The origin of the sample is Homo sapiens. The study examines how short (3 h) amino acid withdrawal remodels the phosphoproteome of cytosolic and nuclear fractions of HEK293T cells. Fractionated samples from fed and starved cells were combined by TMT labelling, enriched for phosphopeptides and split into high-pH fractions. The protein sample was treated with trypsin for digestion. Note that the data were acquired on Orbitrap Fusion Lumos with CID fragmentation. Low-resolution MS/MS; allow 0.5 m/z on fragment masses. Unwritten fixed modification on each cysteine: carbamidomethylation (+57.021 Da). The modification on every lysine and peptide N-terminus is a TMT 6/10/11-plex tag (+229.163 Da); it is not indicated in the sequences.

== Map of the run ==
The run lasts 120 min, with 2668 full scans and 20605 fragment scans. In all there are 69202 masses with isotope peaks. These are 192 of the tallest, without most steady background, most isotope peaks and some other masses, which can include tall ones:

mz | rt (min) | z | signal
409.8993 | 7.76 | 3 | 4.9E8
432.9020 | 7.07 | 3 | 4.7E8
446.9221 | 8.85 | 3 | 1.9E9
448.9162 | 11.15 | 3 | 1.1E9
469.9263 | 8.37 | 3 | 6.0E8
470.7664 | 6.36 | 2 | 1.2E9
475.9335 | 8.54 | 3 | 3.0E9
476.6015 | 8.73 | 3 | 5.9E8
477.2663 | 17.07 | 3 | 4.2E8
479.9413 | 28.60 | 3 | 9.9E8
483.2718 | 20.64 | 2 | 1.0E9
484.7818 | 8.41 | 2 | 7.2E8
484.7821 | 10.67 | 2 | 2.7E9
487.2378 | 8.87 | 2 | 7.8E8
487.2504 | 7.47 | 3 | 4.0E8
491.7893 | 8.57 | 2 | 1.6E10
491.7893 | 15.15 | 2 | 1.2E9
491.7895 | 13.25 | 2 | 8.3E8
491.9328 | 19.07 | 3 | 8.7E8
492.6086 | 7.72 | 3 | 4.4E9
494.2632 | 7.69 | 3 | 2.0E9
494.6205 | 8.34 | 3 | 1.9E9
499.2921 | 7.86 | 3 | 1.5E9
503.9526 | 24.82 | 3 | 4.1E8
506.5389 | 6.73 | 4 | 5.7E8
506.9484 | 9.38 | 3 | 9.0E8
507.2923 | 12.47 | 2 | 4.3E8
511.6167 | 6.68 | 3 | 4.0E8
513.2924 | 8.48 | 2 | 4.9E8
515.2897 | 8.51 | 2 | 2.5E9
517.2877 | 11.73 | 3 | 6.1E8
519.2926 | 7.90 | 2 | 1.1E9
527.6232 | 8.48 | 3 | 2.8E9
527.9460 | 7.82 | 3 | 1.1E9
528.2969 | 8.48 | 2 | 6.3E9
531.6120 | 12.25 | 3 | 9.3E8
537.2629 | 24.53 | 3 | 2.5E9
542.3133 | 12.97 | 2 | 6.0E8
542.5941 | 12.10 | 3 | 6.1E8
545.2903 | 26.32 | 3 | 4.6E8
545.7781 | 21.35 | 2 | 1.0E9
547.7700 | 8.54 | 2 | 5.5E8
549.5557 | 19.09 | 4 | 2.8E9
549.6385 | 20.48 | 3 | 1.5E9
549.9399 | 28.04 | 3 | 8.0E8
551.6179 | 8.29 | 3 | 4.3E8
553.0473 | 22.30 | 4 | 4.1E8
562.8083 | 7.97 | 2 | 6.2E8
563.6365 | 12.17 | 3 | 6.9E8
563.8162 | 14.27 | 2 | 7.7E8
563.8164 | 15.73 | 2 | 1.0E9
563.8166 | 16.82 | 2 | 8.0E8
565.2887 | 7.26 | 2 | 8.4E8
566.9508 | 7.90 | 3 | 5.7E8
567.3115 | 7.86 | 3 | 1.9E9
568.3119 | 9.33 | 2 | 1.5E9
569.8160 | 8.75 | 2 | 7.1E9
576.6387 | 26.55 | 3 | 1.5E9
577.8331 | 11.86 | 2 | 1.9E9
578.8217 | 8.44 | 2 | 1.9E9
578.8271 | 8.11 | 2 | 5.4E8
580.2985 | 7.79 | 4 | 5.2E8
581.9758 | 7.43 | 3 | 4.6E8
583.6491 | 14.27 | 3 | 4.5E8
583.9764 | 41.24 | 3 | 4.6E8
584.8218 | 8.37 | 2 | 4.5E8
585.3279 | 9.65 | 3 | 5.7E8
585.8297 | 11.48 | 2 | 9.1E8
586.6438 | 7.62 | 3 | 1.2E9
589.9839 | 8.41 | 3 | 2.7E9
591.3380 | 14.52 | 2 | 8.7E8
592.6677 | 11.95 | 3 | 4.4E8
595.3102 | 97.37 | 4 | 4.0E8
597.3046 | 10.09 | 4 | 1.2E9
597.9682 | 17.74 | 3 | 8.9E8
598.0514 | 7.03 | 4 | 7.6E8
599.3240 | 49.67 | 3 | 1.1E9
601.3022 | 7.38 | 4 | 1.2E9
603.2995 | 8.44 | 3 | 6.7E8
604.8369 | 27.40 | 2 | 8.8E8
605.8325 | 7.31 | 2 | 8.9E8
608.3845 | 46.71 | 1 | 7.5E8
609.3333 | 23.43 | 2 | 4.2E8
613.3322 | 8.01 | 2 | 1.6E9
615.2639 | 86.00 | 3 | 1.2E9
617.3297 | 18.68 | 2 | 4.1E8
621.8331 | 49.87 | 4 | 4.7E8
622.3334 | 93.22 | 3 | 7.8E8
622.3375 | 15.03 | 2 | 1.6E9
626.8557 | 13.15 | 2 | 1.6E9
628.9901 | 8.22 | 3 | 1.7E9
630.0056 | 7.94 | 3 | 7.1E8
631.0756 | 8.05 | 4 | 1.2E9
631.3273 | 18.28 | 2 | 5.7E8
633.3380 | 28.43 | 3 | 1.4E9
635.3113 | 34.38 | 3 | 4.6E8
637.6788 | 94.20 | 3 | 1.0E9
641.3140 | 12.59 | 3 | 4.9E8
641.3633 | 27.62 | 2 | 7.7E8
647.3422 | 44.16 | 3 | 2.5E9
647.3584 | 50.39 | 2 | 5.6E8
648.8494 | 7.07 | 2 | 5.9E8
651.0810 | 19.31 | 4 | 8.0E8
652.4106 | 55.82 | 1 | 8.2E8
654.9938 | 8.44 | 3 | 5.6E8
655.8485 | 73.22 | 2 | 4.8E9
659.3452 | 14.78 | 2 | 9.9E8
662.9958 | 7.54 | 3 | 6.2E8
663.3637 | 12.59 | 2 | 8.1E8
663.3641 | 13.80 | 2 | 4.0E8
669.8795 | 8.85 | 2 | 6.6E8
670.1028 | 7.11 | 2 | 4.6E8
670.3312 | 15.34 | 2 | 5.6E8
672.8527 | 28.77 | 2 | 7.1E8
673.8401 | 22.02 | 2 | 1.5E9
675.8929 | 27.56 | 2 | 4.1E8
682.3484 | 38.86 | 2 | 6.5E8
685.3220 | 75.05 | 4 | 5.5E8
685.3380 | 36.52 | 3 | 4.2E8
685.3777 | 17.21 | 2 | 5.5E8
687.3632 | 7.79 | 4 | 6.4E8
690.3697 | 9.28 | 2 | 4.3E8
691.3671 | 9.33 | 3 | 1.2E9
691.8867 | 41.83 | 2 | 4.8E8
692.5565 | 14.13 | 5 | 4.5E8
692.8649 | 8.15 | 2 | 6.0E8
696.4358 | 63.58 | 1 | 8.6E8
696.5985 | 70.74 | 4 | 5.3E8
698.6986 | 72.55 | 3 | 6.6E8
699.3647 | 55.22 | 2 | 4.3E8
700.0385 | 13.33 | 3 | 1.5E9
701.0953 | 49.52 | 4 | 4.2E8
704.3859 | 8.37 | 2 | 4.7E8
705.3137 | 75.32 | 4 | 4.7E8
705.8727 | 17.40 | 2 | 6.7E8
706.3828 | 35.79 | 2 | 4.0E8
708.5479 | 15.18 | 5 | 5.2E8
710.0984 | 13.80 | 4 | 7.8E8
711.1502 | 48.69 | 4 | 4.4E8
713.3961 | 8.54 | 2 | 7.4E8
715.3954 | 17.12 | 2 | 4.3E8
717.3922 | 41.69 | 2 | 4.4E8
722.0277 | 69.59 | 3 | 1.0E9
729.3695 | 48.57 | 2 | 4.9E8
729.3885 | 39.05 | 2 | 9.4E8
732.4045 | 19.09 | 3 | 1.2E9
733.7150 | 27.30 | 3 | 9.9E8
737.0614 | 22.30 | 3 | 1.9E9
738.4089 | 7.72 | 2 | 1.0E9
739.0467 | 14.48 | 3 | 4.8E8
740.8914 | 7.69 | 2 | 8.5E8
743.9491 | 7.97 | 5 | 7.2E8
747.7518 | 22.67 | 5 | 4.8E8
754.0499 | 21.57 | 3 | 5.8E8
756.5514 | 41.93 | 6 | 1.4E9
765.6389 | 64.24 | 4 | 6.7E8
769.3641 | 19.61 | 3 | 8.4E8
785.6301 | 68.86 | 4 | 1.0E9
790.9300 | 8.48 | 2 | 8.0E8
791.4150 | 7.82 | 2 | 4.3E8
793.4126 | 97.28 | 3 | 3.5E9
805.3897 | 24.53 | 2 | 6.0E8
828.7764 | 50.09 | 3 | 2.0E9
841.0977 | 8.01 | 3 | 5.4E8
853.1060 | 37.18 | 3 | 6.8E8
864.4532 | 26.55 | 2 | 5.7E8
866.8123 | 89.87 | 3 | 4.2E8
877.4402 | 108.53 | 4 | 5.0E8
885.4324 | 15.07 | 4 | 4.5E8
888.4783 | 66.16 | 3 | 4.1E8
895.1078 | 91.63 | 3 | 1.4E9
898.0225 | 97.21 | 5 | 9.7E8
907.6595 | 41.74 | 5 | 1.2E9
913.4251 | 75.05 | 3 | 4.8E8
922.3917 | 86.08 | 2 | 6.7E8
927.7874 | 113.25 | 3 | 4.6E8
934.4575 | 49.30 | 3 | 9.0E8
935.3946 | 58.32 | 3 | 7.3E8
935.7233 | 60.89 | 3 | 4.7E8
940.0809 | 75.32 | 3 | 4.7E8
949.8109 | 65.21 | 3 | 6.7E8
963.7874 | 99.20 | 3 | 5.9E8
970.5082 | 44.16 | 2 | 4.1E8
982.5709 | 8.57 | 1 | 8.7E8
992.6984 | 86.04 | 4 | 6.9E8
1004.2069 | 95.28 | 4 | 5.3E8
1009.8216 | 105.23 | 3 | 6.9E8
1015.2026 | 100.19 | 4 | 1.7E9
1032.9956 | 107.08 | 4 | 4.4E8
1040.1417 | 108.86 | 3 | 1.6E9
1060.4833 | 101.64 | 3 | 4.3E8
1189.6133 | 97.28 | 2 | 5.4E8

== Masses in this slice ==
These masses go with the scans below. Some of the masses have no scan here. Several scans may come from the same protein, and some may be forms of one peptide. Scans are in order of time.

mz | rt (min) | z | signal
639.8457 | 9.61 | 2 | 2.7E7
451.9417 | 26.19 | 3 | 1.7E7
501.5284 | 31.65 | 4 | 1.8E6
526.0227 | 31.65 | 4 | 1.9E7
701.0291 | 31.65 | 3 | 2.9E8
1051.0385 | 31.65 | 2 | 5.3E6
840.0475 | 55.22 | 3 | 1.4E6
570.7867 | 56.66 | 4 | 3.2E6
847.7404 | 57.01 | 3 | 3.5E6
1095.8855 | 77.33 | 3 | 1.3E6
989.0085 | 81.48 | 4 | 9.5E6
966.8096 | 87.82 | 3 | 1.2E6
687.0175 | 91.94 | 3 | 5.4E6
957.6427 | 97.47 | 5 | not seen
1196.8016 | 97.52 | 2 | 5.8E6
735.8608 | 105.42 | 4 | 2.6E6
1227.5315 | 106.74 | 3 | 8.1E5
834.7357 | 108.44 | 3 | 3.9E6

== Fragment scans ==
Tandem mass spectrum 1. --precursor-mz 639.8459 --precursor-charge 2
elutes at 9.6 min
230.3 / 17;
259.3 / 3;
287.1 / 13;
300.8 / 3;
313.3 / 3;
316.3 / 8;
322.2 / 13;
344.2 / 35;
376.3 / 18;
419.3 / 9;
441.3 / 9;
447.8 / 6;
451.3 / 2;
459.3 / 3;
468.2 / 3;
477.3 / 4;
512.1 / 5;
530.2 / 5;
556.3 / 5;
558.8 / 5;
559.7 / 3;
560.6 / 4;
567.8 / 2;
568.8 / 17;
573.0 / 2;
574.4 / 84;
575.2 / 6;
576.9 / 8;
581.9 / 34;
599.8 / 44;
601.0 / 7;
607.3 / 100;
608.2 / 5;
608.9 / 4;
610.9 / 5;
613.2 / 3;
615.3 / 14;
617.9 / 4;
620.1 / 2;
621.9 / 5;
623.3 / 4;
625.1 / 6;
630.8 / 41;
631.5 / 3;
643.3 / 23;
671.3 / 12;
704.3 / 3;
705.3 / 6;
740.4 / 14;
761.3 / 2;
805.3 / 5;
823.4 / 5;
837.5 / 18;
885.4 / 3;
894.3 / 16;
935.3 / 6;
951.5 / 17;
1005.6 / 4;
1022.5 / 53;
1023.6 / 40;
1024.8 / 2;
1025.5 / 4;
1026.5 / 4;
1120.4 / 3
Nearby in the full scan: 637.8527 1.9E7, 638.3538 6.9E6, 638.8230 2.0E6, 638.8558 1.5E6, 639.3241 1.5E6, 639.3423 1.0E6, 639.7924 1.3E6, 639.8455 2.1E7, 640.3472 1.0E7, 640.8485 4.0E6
Best match: GGPPS(ph)PTK
Match confidence: 99%
Lower-ranked matches: none found
Explained peaks: 607.3 (b5-H3PO4) | 574.4 (y3) | 630.8 (precursor-H2O^2+) | 344.2 (b2) | 643.3 (y4-H3PO4) | 837.5 (y6-H3PO4) | 376.3 (y1) | 740.4 (y5-H3PO4) | 322.2 (y4-H3PO4^2+) | 287.1 (b1) | 419.3 (y6-H3PO4^2+) | 441.3 (b3) | 316.3 (a2) | 705.3 (b5) | 575.2 (y3 iso1) | 447.8 (y7-H3PO4^2+) | 556.3 (y3-H2O) | 608.2 (b5-H3PO4 iso1) | 805.3 (b7-H3PO4) | 477.3 (y2) | 259.3 (a1) | 885.4 (b7-H2O) | 704.3 (b6-H3PO4)

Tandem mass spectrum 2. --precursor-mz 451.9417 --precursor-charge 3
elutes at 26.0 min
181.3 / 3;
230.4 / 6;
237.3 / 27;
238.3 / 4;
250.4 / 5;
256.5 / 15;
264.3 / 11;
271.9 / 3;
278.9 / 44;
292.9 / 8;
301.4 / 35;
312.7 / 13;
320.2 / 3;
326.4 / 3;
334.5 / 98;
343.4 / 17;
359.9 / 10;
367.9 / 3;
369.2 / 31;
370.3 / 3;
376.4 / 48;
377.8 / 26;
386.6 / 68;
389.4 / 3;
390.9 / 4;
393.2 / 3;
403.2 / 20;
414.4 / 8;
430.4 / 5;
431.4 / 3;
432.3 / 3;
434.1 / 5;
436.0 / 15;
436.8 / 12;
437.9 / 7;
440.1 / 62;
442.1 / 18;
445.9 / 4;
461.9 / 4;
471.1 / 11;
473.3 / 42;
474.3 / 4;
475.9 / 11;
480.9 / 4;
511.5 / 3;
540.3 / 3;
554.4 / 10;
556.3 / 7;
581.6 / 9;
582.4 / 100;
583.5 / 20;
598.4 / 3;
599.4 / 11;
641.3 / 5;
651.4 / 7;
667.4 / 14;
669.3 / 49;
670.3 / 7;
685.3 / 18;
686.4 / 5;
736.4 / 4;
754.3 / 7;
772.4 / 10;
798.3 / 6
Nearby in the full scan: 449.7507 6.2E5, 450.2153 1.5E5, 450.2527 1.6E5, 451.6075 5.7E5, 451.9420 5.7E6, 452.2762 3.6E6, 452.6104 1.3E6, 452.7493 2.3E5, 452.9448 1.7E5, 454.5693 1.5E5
Best match: not identified

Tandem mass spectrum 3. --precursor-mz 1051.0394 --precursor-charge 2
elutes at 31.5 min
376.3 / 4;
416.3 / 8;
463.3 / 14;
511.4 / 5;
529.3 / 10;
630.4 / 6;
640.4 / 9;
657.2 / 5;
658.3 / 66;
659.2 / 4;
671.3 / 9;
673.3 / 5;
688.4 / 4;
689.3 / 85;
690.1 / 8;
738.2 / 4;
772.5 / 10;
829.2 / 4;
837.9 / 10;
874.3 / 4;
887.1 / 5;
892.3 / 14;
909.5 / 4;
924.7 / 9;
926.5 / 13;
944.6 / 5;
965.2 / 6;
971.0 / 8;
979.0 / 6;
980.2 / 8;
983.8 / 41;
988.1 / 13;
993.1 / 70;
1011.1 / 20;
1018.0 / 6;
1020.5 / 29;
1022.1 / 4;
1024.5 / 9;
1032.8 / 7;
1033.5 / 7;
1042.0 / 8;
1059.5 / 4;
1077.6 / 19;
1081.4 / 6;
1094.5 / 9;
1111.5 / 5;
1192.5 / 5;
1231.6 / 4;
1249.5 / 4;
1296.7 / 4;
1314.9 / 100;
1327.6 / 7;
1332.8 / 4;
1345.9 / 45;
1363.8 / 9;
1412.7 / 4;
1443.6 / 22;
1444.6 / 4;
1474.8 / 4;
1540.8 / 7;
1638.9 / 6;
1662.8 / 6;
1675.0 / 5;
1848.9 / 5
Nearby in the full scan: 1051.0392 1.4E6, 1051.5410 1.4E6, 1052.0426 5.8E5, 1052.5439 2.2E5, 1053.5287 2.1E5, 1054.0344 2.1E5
Best match: VSLEPHQGPGT(ph)PESK
Match confidence: 99%
Lower-ranked matches: none found
Explained peaks: 689.3 (y4) | 658.3 (b4) | 1345.9 (y11-H3PO4) | 1020.5 (b7) | 1443.6 (y11) | 1077.6 (b8) | 892.3 (b6) | 463.3 (y2) | 926.5 (y7-H3PO4) | 529.3 (b3) | 772.5 (y5-H3PO4) | 837.9 (y14-H3PO4^2+) | 671.3 (y4-H2O) | 640.4 (b4-H2O) | 1024.5 (y7) | 1042.0 (precursor-H2O^2+) | 690.1 (y4 iso1) | 416.3 (b2) | 1540.8 (b13-H3PO4) | 630.4 (a4) | 1638.9 (b13) | 1081.4 (y8) | 1111.5 (y9-H3PO4) | 673.3 (y11-H3PO4^2+) | 887.1 (y14^2+) | 1675.0 (y14-H3PO4) | 511.4 (b3-H2O) | 1192.5 (y9-NH3) | 1474.8 (y12-H3PO4) | 1412.7 (b11) | 1444.6 (y11 iso1) | 659.2 (b4 iso1) | 874.3 (b6-H2O) | 376.3 (y1) | 1231.6 (b10) | 909.5 (y6-H2O) | 1059.5 (b8-H2O)

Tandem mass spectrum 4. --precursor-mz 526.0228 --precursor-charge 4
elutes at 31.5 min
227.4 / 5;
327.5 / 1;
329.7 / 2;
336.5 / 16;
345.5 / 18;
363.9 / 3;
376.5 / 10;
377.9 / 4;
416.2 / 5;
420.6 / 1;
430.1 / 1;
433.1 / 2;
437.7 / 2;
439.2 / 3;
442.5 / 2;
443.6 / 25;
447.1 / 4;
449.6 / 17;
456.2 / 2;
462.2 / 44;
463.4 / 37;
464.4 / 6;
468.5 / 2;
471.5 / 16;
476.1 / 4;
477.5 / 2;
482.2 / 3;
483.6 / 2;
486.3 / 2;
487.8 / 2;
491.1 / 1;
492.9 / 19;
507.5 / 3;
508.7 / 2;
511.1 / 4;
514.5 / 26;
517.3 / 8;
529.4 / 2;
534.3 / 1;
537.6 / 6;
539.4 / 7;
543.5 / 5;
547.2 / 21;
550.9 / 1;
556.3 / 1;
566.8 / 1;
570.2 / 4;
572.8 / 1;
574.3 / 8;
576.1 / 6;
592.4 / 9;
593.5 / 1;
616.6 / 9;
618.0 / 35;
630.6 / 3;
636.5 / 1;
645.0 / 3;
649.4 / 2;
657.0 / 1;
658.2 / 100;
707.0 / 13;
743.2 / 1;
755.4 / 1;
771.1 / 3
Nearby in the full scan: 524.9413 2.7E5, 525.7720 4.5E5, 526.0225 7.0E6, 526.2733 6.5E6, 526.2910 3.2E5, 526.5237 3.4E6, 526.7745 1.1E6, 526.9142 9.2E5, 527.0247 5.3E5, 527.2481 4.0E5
Best match: VSLEPHQGPGT(ph)PESK
Match confidence: 98%
Lower-ranked matches: none found
Explained peaks: 658.2 (b11-H3PO4^2+ or b4) | 345.5 (y4^2+) | 449.6 (y10^3+ or y11-H3PO4^3+) | 707.0 (b11^2+) | 376.5 (y1) | 616.6 (b10^2+) | 592.4 (y3) | 574.3 (y3-H2O) | 539.4 (b8^2+) | 416.2 (b2) | 771.1 (b13-H3PO4^2+) | 593.5 (y3 iso1)

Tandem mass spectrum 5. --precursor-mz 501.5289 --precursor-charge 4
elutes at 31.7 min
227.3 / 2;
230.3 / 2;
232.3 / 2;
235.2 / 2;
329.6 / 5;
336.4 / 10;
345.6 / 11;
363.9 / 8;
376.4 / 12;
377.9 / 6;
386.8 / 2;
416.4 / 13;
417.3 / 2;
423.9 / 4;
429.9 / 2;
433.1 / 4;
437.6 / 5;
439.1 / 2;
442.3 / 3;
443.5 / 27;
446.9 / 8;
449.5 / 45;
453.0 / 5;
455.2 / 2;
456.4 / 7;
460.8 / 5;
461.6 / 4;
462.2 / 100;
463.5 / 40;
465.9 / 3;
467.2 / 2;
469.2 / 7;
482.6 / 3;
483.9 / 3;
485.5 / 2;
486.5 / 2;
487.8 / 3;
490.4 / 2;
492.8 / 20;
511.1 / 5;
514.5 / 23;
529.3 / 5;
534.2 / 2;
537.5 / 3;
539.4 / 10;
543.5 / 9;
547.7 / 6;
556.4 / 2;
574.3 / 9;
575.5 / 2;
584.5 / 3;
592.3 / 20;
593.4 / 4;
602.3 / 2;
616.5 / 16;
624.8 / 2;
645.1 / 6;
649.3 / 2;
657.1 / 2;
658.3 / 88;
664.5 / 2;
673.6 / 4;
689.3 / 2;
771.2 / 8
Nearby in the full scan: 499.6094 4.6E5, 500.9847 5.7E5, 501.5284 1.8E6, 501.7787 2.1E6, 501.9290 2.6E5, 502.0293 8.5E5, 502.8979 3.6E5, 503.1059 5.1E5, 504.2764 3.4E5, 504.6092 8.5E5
Against scan 4, the neutral mass is about 97.98 Da lighter. Shared peaks include scan 4's b2, b8^2+, b10^2+, y1, y3 and y4^2+.
Best match: VSLEPHQGPGT(-h2o)PESK
Match confidence: 85%
Lower-ranked matches: none found
Explained peaks: 658.3 (b11^2+ or b4) | 449.5 (y11^3+) | 463.5 (y2) | 592.3 (y3) | 616.5 (b10^2+) | 416.4 (b2) | 376.4 (y1) | 345.6 (y4^2+) | 539.4 (b8^2+) | 574.3 (y3-H2O) | 771.2 (b13^2+) | 446.9 (b6^2+) | 529.3 (b3) | 593.4 (y3 iso1) | 673.6 (y11^2+) | 556.4 (y9^2+) | 417.3 (b2 iso1)

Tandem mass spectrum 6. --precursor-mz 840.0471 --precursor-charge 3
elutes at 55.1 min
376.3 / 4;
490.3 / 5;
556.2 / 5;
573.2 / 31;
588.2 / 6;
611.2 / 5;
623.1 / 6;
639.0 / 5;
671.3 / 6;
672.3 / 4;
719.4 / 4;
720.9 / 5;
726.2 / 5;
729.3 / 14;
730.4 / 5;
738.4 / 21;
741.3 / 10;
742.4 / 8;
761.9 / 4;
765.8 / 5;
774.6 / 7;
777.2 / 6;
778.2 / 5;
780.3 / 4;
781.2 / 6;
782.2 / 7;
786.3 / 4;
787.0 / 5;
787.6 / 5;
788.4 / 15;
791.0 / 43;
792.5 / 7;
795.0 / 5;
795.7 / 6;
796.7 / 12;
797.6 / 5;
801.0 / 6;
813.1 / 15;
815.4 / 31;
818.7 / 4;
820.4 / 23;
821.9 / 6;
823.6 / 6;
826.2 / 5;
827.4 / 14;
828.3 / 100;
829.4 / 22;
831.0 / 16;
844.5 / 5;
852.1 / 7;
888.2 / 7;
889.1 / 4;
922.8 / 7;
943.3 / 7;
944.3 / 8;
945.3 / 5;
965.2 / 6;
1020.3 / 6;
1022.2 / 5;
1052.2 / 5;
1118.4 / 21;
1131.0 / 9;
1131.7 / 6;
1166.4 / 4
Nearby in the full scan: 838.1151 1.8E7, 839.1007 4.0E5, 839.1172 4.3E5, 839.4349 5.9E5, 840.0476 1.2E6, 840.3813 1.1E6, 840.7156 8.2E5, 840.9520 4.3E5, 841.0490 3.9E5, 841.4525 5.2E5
Best match: MEPAAVPPQAMNSGS(ph)PAPQSNQ
Match confidence: 90%
Lower-ranked matches: none found
Explained peaks: 828.3 (b6) | 573.2 (y5) | 829.4 (b6 iso1) | 729.3 (b5) | 796.7 (b14-H2O^2+) | 741.3 (y7) | 490.3 (b2) | 1052.2 (y10) | 730.4 (b5 iso1) | 1166.4 (y11)

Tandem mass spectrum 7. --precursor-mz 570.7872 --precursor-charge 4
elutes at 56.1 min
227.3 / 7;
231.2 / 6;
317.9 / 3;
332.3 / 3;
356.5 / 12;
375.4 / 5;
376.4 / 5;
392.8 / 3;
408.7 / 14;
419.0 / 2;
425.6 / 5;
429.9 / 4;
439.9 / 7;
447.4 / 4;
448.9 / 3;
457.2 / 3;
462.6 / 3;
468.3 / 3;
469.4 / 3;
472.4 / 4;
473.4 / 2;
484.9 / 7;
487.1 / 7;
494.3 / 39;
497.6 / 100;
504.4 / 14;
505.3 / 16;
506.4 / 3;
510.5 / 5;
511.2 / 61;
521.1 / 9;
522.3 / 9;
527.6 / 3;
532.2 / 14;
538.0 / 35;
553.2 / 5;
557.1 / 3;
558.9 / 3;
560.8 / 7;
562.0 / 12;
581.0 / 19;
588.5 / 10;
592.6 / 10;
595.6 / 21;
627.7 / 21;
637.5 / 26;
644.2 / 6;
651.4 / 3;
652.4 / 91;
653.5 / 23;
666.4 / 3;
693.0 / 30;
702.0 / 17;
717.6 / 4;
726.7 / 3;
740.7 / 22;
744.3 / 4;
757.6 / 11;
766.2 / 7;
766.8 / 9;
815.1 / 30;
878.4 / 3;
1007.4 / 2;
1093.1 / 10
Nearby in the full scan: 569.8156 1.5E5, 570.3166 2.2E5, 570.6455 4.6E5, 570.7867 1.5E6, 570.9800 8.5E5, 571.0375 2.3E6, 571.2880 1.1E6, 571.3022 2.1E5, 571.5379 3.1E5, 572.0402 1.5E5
Best match: SSTFPEELS(ph)PPSHQAK
Match confidence: 99%
Lower-ranked matches: none found
Explained peaks: 497.6 (y7^2+) | 652.4 (b4) | 511.2 (y11^3+ or y12-H3PO4^3+) | 693.0 (b10^2+) | 815.1 (y12^2+) | 637.5 (y9^2+) | 653.5 (b4 iso1) | 595.6 (b9-H3PO4^2+) | 581.0 (y8^2+) | 702.0 (y10^2+) | 505.3 (b3) | 504.4 (b7^2+) | 757.6 (y11-H2O^2+) | 588.5 (y9-H3PO4^2+) | 766.8 (y11^2+) | 560.8 (b8^2+) | 447.4 (y2) | 717.6 (y11-H3PO4^2+) | 878.4 (b6) | 506.4 (b3 iso1) | 1007.4 (b7)

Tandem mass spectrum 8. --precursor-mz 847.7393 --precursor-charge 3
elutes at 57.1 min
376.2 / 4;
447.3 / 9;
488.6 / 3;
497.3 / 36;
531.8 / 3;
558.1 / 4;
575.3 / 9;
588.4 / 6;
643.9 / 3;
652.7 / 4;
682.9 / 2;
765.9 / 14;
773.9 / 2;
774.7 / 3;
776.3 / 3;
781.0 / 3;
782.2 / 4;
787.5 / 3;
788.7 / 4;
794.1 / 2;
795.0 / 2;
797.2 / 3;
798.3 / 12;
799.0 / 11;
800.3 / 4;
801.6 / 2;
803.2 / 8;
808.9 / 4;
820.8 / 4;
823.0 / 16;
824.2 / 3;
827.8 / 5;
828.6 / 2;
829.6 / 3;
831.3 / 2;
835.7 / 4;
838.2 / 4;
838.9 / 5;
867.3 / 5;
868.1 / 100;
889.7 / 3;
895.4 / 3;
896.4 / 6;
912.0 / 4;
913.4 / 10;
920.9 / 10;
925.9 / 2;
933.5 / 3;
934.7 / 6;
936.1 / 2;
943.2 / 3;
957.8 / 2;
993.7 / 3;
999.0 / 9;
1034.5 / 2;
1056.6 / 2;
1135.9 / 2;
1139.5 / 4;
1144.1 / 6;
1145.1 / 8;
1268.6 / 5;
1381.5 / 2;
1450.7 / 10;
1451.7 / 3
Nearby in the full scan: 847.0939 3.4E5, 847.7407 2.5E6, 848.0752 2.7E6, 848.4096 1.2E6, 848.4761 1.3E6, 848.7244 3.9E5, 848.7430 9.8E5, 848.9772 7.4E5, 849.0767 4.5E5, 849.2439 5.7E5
Against scan 7, this peptide measures about 261.08 Da heavier. Recurring here: scan 7's y2 and y7^2+. Moved by the same mass: that scan's b4 to 913.4 (b6 here), b6 to 1139.5 (b8 here), b7 to 1268.6 (b9 here).
Best match: TCSSTFPEELS(ph)PPSHQAK
Match confidence: 99%
Lower-ranked matches: none found
Explained peaks: 497.3 (y7^2+) | 823.0 (b13-H3PO4^2+) | 765.9 (b11-H2O^2+ or y12-H3PO4^2+) | 1450.7 (b11-H3PO4) | 913.4 (b6) | 575.3 (y3) | 447.3 (y2) | 999.0 (b16-H3PO4^2+) | 588.4 (y9-H3PO4^2+) | 896.4 (y6) | 1268.6 (b9) | 1139.5 (b8) | 376.2 (y1) | 652.7 (y10-H3PO4^2+) | 1451.7 (b11-H3PO4 iso1) | 933.5 (y15-H3PO4^2+) | 895.4 (b6-H2O) | 993.7 (y7) | 531.8 (y8-H3PO4^2+) | 1034.5 (b17-H3PO4^2+) | 1381.5 (b10)

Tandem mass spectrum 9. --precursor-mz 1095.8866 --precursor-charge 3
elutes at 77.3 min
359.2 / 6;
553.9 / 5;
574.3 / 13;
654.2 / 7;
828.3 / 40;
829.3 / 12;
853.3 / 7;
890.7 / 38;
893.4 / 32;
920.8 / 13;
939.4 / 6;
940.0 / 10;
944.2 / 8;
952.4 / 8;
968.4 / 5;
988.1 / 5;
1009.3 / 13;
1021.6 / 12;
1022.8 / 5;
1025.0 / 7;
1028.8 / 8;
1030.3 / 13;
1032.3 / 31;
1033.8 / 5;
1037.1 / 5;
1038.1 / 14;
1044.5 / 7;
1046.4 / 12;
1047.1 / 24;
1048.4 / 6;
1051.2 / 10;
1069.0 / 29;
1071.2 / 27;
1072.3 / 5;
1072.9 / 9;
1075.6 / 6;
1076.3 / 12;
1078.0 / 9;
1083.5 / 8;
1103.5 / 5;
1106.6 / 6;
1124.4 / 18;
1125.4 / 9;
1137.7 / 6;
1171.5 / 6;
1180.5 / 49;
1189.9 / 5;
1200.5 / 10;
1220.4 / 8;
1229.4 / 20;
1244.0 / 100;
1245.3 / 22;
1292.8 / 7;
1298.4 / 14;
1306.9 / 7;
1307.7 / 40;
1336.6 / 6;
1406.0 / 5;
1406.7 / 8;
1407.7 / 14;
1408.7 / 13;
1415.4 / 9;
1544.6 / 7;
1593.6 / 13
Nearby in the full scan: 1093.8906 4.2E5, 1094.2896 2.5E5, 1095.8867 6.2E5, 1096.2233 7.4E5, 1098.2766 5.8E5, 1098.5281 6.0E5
Best match: EPEQDGPAAPADGSTVESLPRPLS(ph)PTK via the M+1 peak
Match confidence: 90%
Lower-ranked matches: none found
Explained peaks: 1180.5 (y22-H3PO4^2+) | 828.3 (b5) | 890.7 (y15-H3PO4^2+) | 1229.4 (y22^2+) | 1124.4 (b9) | 1407.7 (b12) | 574.3 (y3) | 1408.7 (b12 iso1) | 829.3 (b5 iso1) | 1200.5 (y21^2+) | 1125.4 (b9 iso1) | 1415.4 (y25^2+) | 1292.8 (b11) | 939.4 (y15^2+) | 1106.6 (y8-H3PO4) | 553.9 (y8-H3PO4^2+) | 988.1 (y16-H2O^2+)

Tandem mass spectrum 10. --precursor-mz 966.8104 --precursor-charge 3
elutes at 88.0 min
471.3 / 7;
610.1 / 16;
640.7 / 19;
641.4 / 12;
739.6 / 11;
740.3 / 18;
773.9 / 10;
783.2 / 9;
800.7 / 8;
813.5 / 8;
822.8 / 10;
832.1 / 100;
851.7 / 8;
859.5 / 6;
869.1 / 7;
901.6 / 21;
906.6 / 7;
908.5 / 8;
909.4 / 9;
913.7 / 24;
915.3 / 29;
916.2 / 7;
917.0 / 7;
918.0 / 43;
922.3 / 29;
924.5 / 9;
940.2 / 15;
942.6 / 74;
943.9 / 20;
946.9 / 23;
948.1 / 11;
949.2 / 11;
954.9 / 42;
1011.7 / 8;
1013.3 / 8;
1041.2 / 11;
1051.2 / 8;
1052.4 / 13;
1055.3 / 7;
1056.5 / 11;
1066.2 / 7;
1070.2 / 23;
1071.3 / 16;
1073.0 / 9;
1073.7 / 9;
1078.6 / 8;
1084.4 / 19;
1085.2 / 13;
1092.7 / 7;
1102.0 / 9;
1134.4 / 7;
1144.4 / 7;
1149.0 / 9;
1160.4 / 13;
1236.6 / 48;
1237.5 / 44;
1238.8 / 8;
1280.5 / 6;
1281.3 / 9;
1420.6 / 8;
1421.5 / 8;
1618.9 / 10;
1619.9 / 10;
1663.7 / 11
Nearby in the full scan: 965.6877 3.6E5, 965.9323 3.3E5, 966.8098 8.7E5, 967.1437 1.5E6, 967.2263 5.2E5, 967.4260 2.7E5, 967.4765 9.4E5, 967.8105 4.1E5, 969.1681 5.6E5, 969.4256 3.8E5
Best match: QLPPSYGTYPSPTPLGPGSTS(ph)SLER
Match confidence: 40%
Lower-ranked matches: QLPPSYGTYPSPTPLGPGSTSS(ph)LER (confidence 25%); QLPPSYGTYPSPTPLGPGS(ph)TSSLER (confidence 15%); QLPPSYGTYPSPTPLGPGST(ph)SSLER (confidence 15%)
Explained peaks (best match): 832.1 (y16^2+) | 1236.6 (b9) | 1237.5 (b9 iso1) | 954.9 (y18-H2O^2+) | 915.3 (b6 or y9-H3PO4) | 913.7 (y17^2+) | 1070.2 (y10) | 943.9 (b16^2+ or y19-H3PO4^2+) | 640.7 (y12^2+) | 740.3 (y14^2+) | 1071.3 (y10 iso1) | 1056.5 (b8-NH3) | 822.8 (y16-H2O^2+) | 783.2 (y15^2+) | 1149.0 (b21-H3PO4^2+) | 1073.7 (y20^2+) | 1420.6 (b11) | 1421.5 (b11 iso1) | 800.7 (b13-H2O^2+) | 1013.3 (y9) | 471.3 (b2) | 1280.5 (y12)

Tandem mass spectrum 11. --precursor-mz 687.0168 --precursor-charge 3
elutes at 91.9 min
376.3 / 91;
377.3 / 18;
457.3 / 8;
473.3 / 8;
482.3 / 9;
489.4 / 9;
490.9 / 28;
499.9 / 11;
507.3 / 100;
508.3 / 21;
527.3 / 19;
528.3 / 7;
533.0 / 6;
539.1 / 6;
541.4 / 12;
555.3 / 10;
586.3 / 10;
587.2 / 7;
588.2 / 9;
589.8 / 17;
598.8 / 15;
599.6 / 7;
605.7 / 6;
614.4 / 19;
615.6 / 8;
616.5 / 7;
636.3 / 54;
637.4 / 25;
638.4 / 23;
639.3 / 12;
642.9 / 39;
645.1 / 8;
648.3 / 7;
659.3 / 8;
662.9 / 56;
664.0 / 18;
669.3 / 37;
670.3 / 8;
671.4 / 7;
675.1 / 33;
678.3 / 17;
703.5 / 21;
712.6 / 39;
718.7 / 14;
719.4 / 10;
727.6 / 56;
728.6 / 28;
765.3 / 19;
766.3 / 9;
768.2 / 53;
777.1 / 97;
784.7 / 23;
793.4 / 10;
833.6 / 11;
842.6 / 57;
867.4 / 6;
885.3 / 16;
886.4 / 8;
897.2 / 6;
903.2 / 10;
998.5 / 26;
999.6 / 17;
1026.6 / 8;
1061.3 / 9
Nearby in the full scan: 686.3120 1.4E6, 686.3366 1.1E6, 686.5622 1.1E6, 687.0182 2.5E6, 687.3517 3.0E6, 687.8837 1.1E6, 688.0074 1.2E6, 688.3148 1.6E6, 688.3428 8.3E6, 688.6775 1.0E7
Best match: PSLSLGTIT(ph)DEEMK
Match confidence: 98%
Lower-ranked matches: none found
Explained peaks: 507.3 (y2) | 777.1 (b12^2+) | 376.3 (y1) | 842.6 (b13^2+) | 727.6 (b5) | 636.3 (y3) | 768.2 (b12-H2O^2+) | 712.6 (b11^2+) | 728.6 (b5 iso1) | 490.9 (b8-H2O^2+) | 637.4 (y3 iso1) | 508.3 (y2 iso1) | 703.5 (b11-H2O^2+) | 765.3 (y4) | 614.4 (b4) | 527.3 (b3) | 377.3 (y1 iso1) | 598.8 (b10-H3PO4^2+) | 541.4 (b9-H3PO4^2+) | 833.6 (b13-H2O^2+) | 499.9 (b8^2+) | 793.4 (b13-H3PO4^2+) | 1061.3 (y6) | 766.3 (y4 iso1) | 615.6 (b4 iso1) | 528.3 (b3 iso1)

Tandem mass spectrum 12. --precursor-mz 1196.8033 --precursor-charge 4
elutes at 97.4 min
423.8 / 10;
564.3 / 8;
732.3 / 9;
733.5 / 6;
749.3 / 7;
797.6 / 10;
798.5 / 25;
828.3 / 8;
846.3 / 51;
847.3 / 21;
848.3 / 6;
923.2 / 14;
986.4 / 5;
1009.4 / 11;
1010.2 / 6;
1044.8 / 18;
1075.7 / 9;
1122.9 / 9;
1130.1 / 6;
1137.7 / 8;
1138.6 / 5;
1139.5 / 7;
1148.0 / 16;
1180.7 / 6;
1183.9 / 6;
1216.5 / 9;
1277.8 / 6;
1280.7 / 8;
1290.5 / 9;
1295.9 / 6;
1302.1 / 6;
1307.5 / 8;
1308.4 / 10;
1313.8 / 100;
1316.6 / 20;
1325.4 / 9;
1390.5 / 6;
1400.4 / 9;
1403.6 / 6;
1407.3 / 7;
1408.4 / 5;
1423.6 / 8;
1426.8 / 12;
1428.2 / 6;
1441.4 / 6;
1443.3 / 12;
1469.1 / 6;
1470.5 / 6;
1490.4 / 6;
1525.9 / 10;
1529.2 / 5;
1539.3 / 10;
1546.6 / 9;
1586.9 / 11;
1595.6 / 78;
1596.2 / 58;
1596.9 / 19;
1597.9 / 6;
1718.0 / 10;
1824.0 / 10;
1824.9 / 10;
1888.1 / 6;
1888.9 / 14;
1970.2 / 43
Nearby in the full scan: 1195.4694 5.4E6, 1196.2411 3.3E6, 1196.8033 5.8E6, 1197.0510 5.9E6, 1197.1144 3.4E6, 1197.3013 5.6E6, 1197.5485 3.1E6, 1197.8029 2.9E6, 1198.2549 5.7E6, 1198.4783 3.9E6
Best match: VRSSDMDQQEDMIS(ph)GVENSNVSENDIPFNVQYPGQTSK via the M+1 peak
Match confidence: 15%
Lower-ranked matches: VRSSDMDQQEDMISGVENSNVS(ph)ENDIPFNVQYPGQTSK via the M+1 peak (confidence 10%); VRSSDMDQQEDMISGVENS(ph)NVSENDIPFNVQYPGQTSK via the M+1 peak (confidence 10%); VRS(ph)SDMDQQEDMISGVENSN(deam)VSENDIPFNVQYPGQTSK (confidence 5%)
Explained peaks (best match): 1595.6 (b26^2+) | 846.3 (y6) | 847.3 (y6 iso1) | 1044.8 (b16^2+) | 1426.8 (y24^2+) | 1009.4 (y7) | 1824.0 (b30^2+) | 423.8 (y6^2+) | 1546.6 (b26-H3PO4^2+) | 732.3 (y5-NH3) | 564.3 (y3) | 1137.7 (y8) | 1888.1 (b31^2+) | 1010.2 (y7 iso1) | 1183.9 (y19^2+) | 1138.6 (y8 iso1)

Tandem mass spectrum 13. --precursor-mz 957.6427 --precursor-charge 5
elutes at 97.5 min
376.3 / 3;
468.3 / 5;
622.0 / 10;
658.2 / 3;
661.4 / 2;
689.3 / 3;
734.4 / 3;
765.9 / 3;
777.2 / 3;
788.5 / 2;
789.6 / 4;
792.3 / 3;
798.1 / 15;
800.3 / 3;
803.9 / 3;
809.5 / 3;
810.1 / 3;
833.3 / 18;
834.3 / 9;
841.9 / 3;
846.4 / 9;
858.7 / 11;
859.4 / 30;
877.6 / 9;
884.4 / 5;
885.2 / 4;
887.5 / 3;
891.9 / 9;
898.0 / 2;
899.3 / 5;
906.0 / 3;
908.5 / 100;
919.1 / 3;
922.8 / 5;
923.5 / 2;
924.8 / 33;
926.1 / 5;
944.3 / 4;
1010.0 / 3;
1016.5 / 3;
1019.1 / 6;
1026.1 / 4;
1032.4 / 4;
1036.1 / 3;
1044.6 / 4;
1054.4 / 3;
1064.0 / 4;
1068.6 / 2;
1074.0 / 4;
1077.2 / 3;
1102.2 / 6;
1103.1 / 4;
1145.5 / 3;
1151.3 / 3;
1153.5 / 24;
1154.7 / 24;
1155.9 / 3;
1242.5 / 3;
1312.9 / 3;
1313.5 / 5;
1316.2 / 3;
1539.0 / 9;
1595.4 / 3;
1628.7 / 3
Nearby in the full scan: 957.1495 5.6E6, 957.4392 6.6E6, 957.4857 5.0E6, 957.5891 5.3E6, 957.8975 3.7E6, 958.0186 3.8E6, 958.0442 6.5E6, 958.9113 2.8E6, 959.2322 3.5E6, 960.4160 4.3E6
Best match: VRSSDMDQQEDMISGVENS(ph)NVSENDIPFNVQYPGQTSK via the M+1 peak
Match confidence: 20%
Lower-ranked matches: VRSSDMDQQEDMIS(ph)GVENSNVSENDIPFNVQYPGQTSK via the M+1 peak (confidence 15%); VRSSDMDQQEDMISGVENSNVS(ph)ENDIPFNVQYPGQTSK via the M+1 peak (confidence 10%); VRSS(ph)DMDQQEDMISGVENSNVSENDIPFNVQYPGQTSK via the M+1 peak (confidence 5%)
Explained peaks (best match): 798.1 (y12^2+) | 877.6 (a6) | 846.4 (y6) | 1539.0 (b25^2+) | 468.3 (b2-NH3) | 1077.2 (y17^2+) | 887.5 (b6-H2O) | 1316.2 (b21^2+) | 376.3 (y1)

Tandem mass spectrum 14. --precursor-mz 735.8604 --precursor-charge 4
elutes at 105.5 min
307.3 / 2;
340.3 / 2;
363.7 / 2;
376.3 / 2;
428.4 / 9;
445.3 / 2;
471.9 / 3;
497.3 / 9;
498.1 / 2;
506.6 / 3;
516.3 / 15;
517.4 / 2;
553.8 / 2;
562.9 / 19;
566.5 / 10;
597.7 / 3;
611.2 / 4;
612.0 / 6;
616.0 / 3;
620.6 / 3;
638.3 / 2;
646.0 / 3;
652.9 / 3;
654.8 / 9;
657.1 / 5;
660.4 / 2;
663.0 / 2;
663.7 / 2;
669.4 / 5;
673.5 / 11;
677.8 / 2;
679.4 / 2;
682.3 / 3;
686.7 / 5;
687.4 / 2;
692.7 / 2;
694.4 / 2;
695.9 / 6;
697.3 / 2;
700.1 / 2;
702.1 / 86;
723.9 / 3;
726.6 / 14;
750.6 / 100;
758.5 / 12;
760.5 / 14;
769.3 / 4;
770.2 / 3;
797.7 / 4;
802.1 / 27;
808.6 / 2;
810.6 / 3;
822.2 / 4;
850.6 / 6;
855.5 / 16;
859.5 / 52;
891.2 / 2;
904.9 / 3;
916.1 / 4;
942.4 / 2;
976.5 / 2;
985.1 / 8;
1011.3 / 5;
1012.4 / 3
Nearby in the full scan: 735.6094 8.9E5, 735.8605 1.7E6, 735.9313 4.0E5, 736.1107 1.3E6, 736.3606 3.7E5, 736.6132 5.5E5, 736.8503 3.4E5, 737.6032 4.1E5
Best match: SQAPLESS(ph)LDSLGDVFLDS(ph)GRK via the M+1 peak
Match confidence: 80%
Lower-ranked matches: SQAPLES(ph)SLDSLGDVFLDS(ph)GRK via the M+1 peak (confidence 15%)
Explained peaks (best match): 702.1 (y10^2+) | 859.5 (y13^2+) | 802.1 (y12^2+) | 562.9 (b9-H3PO4^2+) | 855.5 (b6 or b14^2+) | 516.3 (b3) | 760.5 (b12-H2O^2+) | 726.6 (b5) | 758.5 (y11^2+) | 673.5 (y9^2+) | 566.5 (y7^2+) | 428.4 (b6^2+ or b2-NH3) | 916.1 (y14^2+) | 652.9 (y10-H3PO4^2+) | 810.6 (y13-H3PO4^2+) | 376.3 (y1)

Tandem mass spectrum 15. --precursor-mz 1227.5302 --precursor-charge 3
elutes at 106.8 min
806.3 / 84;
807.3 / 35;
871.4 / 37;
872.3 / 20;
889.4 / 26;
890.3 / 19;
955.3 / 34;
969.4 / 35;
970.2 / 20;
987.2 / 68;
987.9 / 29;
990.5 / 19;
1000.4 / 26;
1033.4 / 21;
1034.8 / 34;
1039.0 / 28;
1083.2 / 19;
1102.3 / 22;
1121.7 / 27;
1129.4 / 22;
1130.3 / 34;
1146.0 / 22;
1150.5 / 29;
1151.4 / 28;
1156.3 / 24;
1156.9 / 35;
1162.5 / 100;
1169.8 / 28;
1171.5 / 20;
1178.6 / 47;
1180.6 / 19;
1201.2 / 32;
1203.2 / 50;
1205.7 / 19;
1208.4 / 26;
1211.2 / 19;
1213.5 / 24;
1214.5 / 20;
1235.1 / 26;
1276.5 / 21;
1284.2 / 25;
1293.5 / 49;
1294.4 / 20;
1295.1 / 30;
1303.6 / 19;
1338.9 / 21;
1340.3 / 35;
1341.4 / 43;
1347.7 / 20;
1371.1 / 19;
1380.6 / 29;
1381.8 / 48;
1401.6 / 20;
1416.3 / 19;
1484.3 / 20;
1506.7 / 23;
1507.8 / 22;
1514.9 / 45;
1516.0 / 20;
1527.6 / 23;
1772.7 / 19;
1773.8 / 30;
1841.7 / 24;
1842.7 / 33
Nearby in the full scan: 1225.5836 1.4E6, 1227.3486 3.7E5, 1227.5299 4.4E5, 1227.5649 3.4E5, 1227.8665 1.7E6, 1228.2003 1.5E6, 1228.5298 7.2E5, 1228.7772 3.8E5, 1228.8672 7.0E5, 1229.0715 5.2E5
Best match: VASSSSGNNFLSGS(ph)PAS(ph)PMGDILQT(ph)PQFQMR
Match confidence: 75%
Lower-ranked matches: VASSSSGNNFLS(ph)GSPAS(ph)PMGDILQT(ph)PQFQMR (confidence 5%)
Explained peaks (best match): 1162.5 (b10-H2O) | 806.3 (y6) | 987.2 (y7) | 1293.5 (b11) | 1381.8 (y23^2+) | 1341.4 (y10) | 871.4 (y14^2+) | 807.3 (y6 iso1) | 955.3 (y15^2+) | 1380.6 (b12) | 1039.0 (y17^2+) | 889.4 (y7-H3PO4) | 1841.7 (b17-H3PO4) | 1506.7 (b14-H3PO4) | 1507.8 (b14-H3PO4 iso1) | 1276.5 (b11-NH3) | 1033.4 (b9) | 1294.4 (b11 iso1) | 1347.7 (b24^2+) | 1772.7 (b16) | 990.5 (y16^2+) | 1180.6 (b10)

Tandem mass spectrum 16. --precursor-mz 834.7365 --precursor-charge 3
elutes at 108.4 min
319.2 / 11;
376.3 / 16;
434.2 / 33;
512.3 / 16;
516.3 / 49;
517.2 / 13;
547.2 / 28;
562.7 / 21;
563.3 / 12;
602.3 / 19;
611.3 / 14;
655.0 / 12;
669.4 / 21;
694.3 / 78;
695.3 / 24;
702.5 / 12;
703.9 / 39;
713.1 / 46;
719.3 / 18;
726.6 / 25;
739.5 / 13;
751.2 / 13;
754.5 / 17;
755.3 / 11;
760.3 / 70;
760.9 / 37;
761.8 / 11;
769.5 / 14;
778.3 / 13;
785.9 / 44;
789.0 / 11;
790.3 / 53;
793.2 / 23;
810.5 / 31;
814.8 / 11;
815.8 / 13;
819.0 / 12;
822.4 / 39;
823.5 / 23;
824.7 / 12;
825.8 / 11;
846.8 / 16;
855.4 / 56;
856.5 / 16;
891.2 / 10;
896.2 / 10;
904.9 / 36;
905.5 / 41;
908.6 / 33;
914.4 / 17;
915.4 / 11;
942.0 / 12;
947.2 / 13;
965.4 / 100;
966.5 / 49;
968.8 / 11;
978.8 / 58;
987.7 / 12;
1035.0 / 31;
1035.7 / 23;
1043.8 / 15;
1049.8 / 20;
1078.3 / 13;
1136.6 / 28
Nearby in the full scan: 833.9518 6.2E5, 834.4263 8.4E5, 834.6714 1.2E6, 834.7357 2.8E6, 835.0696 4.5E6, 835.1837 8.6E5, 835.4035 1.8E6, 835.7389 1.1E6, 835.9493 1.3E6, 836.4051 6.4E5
Best match: SQAPLESS(ph)LDSLGDVFLDSGR
Match confidence: 65%
Lower-ranked matches: SQAPLES(ph)SLDSLGDVFLDSGR (confidence 30%)
Explained peaks (best match): 965.4 (y9) | 694.3 (y6) | 978.8 (b16^2+) | 855.4 (b6 or b14^2+) | 516.3 (b3) | 966.5 (y9 iso1) | 713.1 (b11^2+) | 703.9 (b11-H2O^2+) | 904.9 (b15^2+) | 434.2 (y4) | 908.6 (y8) | 1035.0 (b17^2+) | 547.2 (y5) | 695.3 (y6 iso1) | 669.4 (b10^2+) | 769.5 (b12^2+) | 517.2 (b3 iso1) | 319.2 (y3) | 789.0 (b13-H2O^2+)

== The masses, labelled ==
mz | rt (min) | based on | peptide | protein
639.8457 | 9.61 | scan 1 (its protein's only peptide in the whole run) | GGPPS(ph)PTK | MAGI3 (rests on one peptide)
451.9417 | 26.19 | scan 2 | not assigned | -
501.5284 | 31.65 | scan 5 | VSLEPHQGPGT(-h2o)PESK | NUMA1
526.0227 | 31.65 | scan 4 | VSLEPHQGPGT(ph)PESK | NUMA1
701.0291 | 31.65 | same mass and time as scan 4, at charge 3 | VSLEPHQGPGT(ph)PESK | NUMA1
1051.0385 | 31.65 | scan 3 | VSLEPHQGPGT(ph)PESK | NUMA1
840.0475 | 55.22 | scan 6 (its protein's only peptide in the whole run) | MEPAAVPPQAMNSGS(ph)PAPQSNQ | MED23 (rests on one peptide)
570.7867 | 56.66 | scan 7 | SSTFPEELS(ph)PPSHQAK | NUMA1
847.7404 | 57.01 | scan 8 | TCSSTFPEELS(ph)PPSHQAK | NUMA1
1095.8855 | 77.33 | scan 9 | EPEQDGPAAPADGSTVESLPRPLS(ph)PTK via the M+1 peak | PPP1R13B
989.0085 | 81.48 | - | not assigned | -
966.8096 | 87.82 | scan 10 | QLPPSYGTYPSPTPLGPGSTS(ph)SLER (site uncertain) | PPP1R13B
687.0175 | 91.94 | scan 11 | PSLSLGTIT(ph)DEEMK | NUMA1
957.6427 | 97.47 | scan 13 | VRSSDMDQQEDMISGVENS(ph)NVSENDIPFNVQYPGQTSK via the M+1 peak (only a guess) | NIPBL, if the peptide is right
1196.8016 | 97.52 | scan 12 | VRSSDMDQQEDMIS(ph)GVENSNVSENDIPFNVQYPGQTSK via the M+1 peak (only a guess) | NIPBL, if the peptide is right
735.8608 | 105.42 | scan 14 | SQAPLESS(ph)LDSLGDVFLDS(ph)GRK via the M+1 peak (site uncertain) | NUMA1
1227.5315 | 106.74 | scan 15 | VASSSSGNNFLSGS(ph)PAS(ph)PMGDILQT(ph)PQFQMR (uncertain) | NUMA1, if the peptide is right
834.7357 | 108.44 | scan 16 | SQAPLESS(ph)LDSLGDVFLDSGR (site uncertain) | NUMA1

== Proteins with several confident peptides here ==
- Scans 3, 4, 5, 7, 8, 11, 14 and 16: 6 peptides of Nuclear mitotic apparatus protein 1 (NUMA1, Q14980). These scans cover residues 159-176, 1782-1803, 1944-1957 and 1990-2004 of its 2115 residues. Scan 15 may belong here too.
- Scans 9 and 10: 2 peptides of Apoptosis-stimulating of p53 protein 1 (PPP1R13B, Q96KQ4). These scans cover residues 457-481 and 648-674 of its 1090 residues.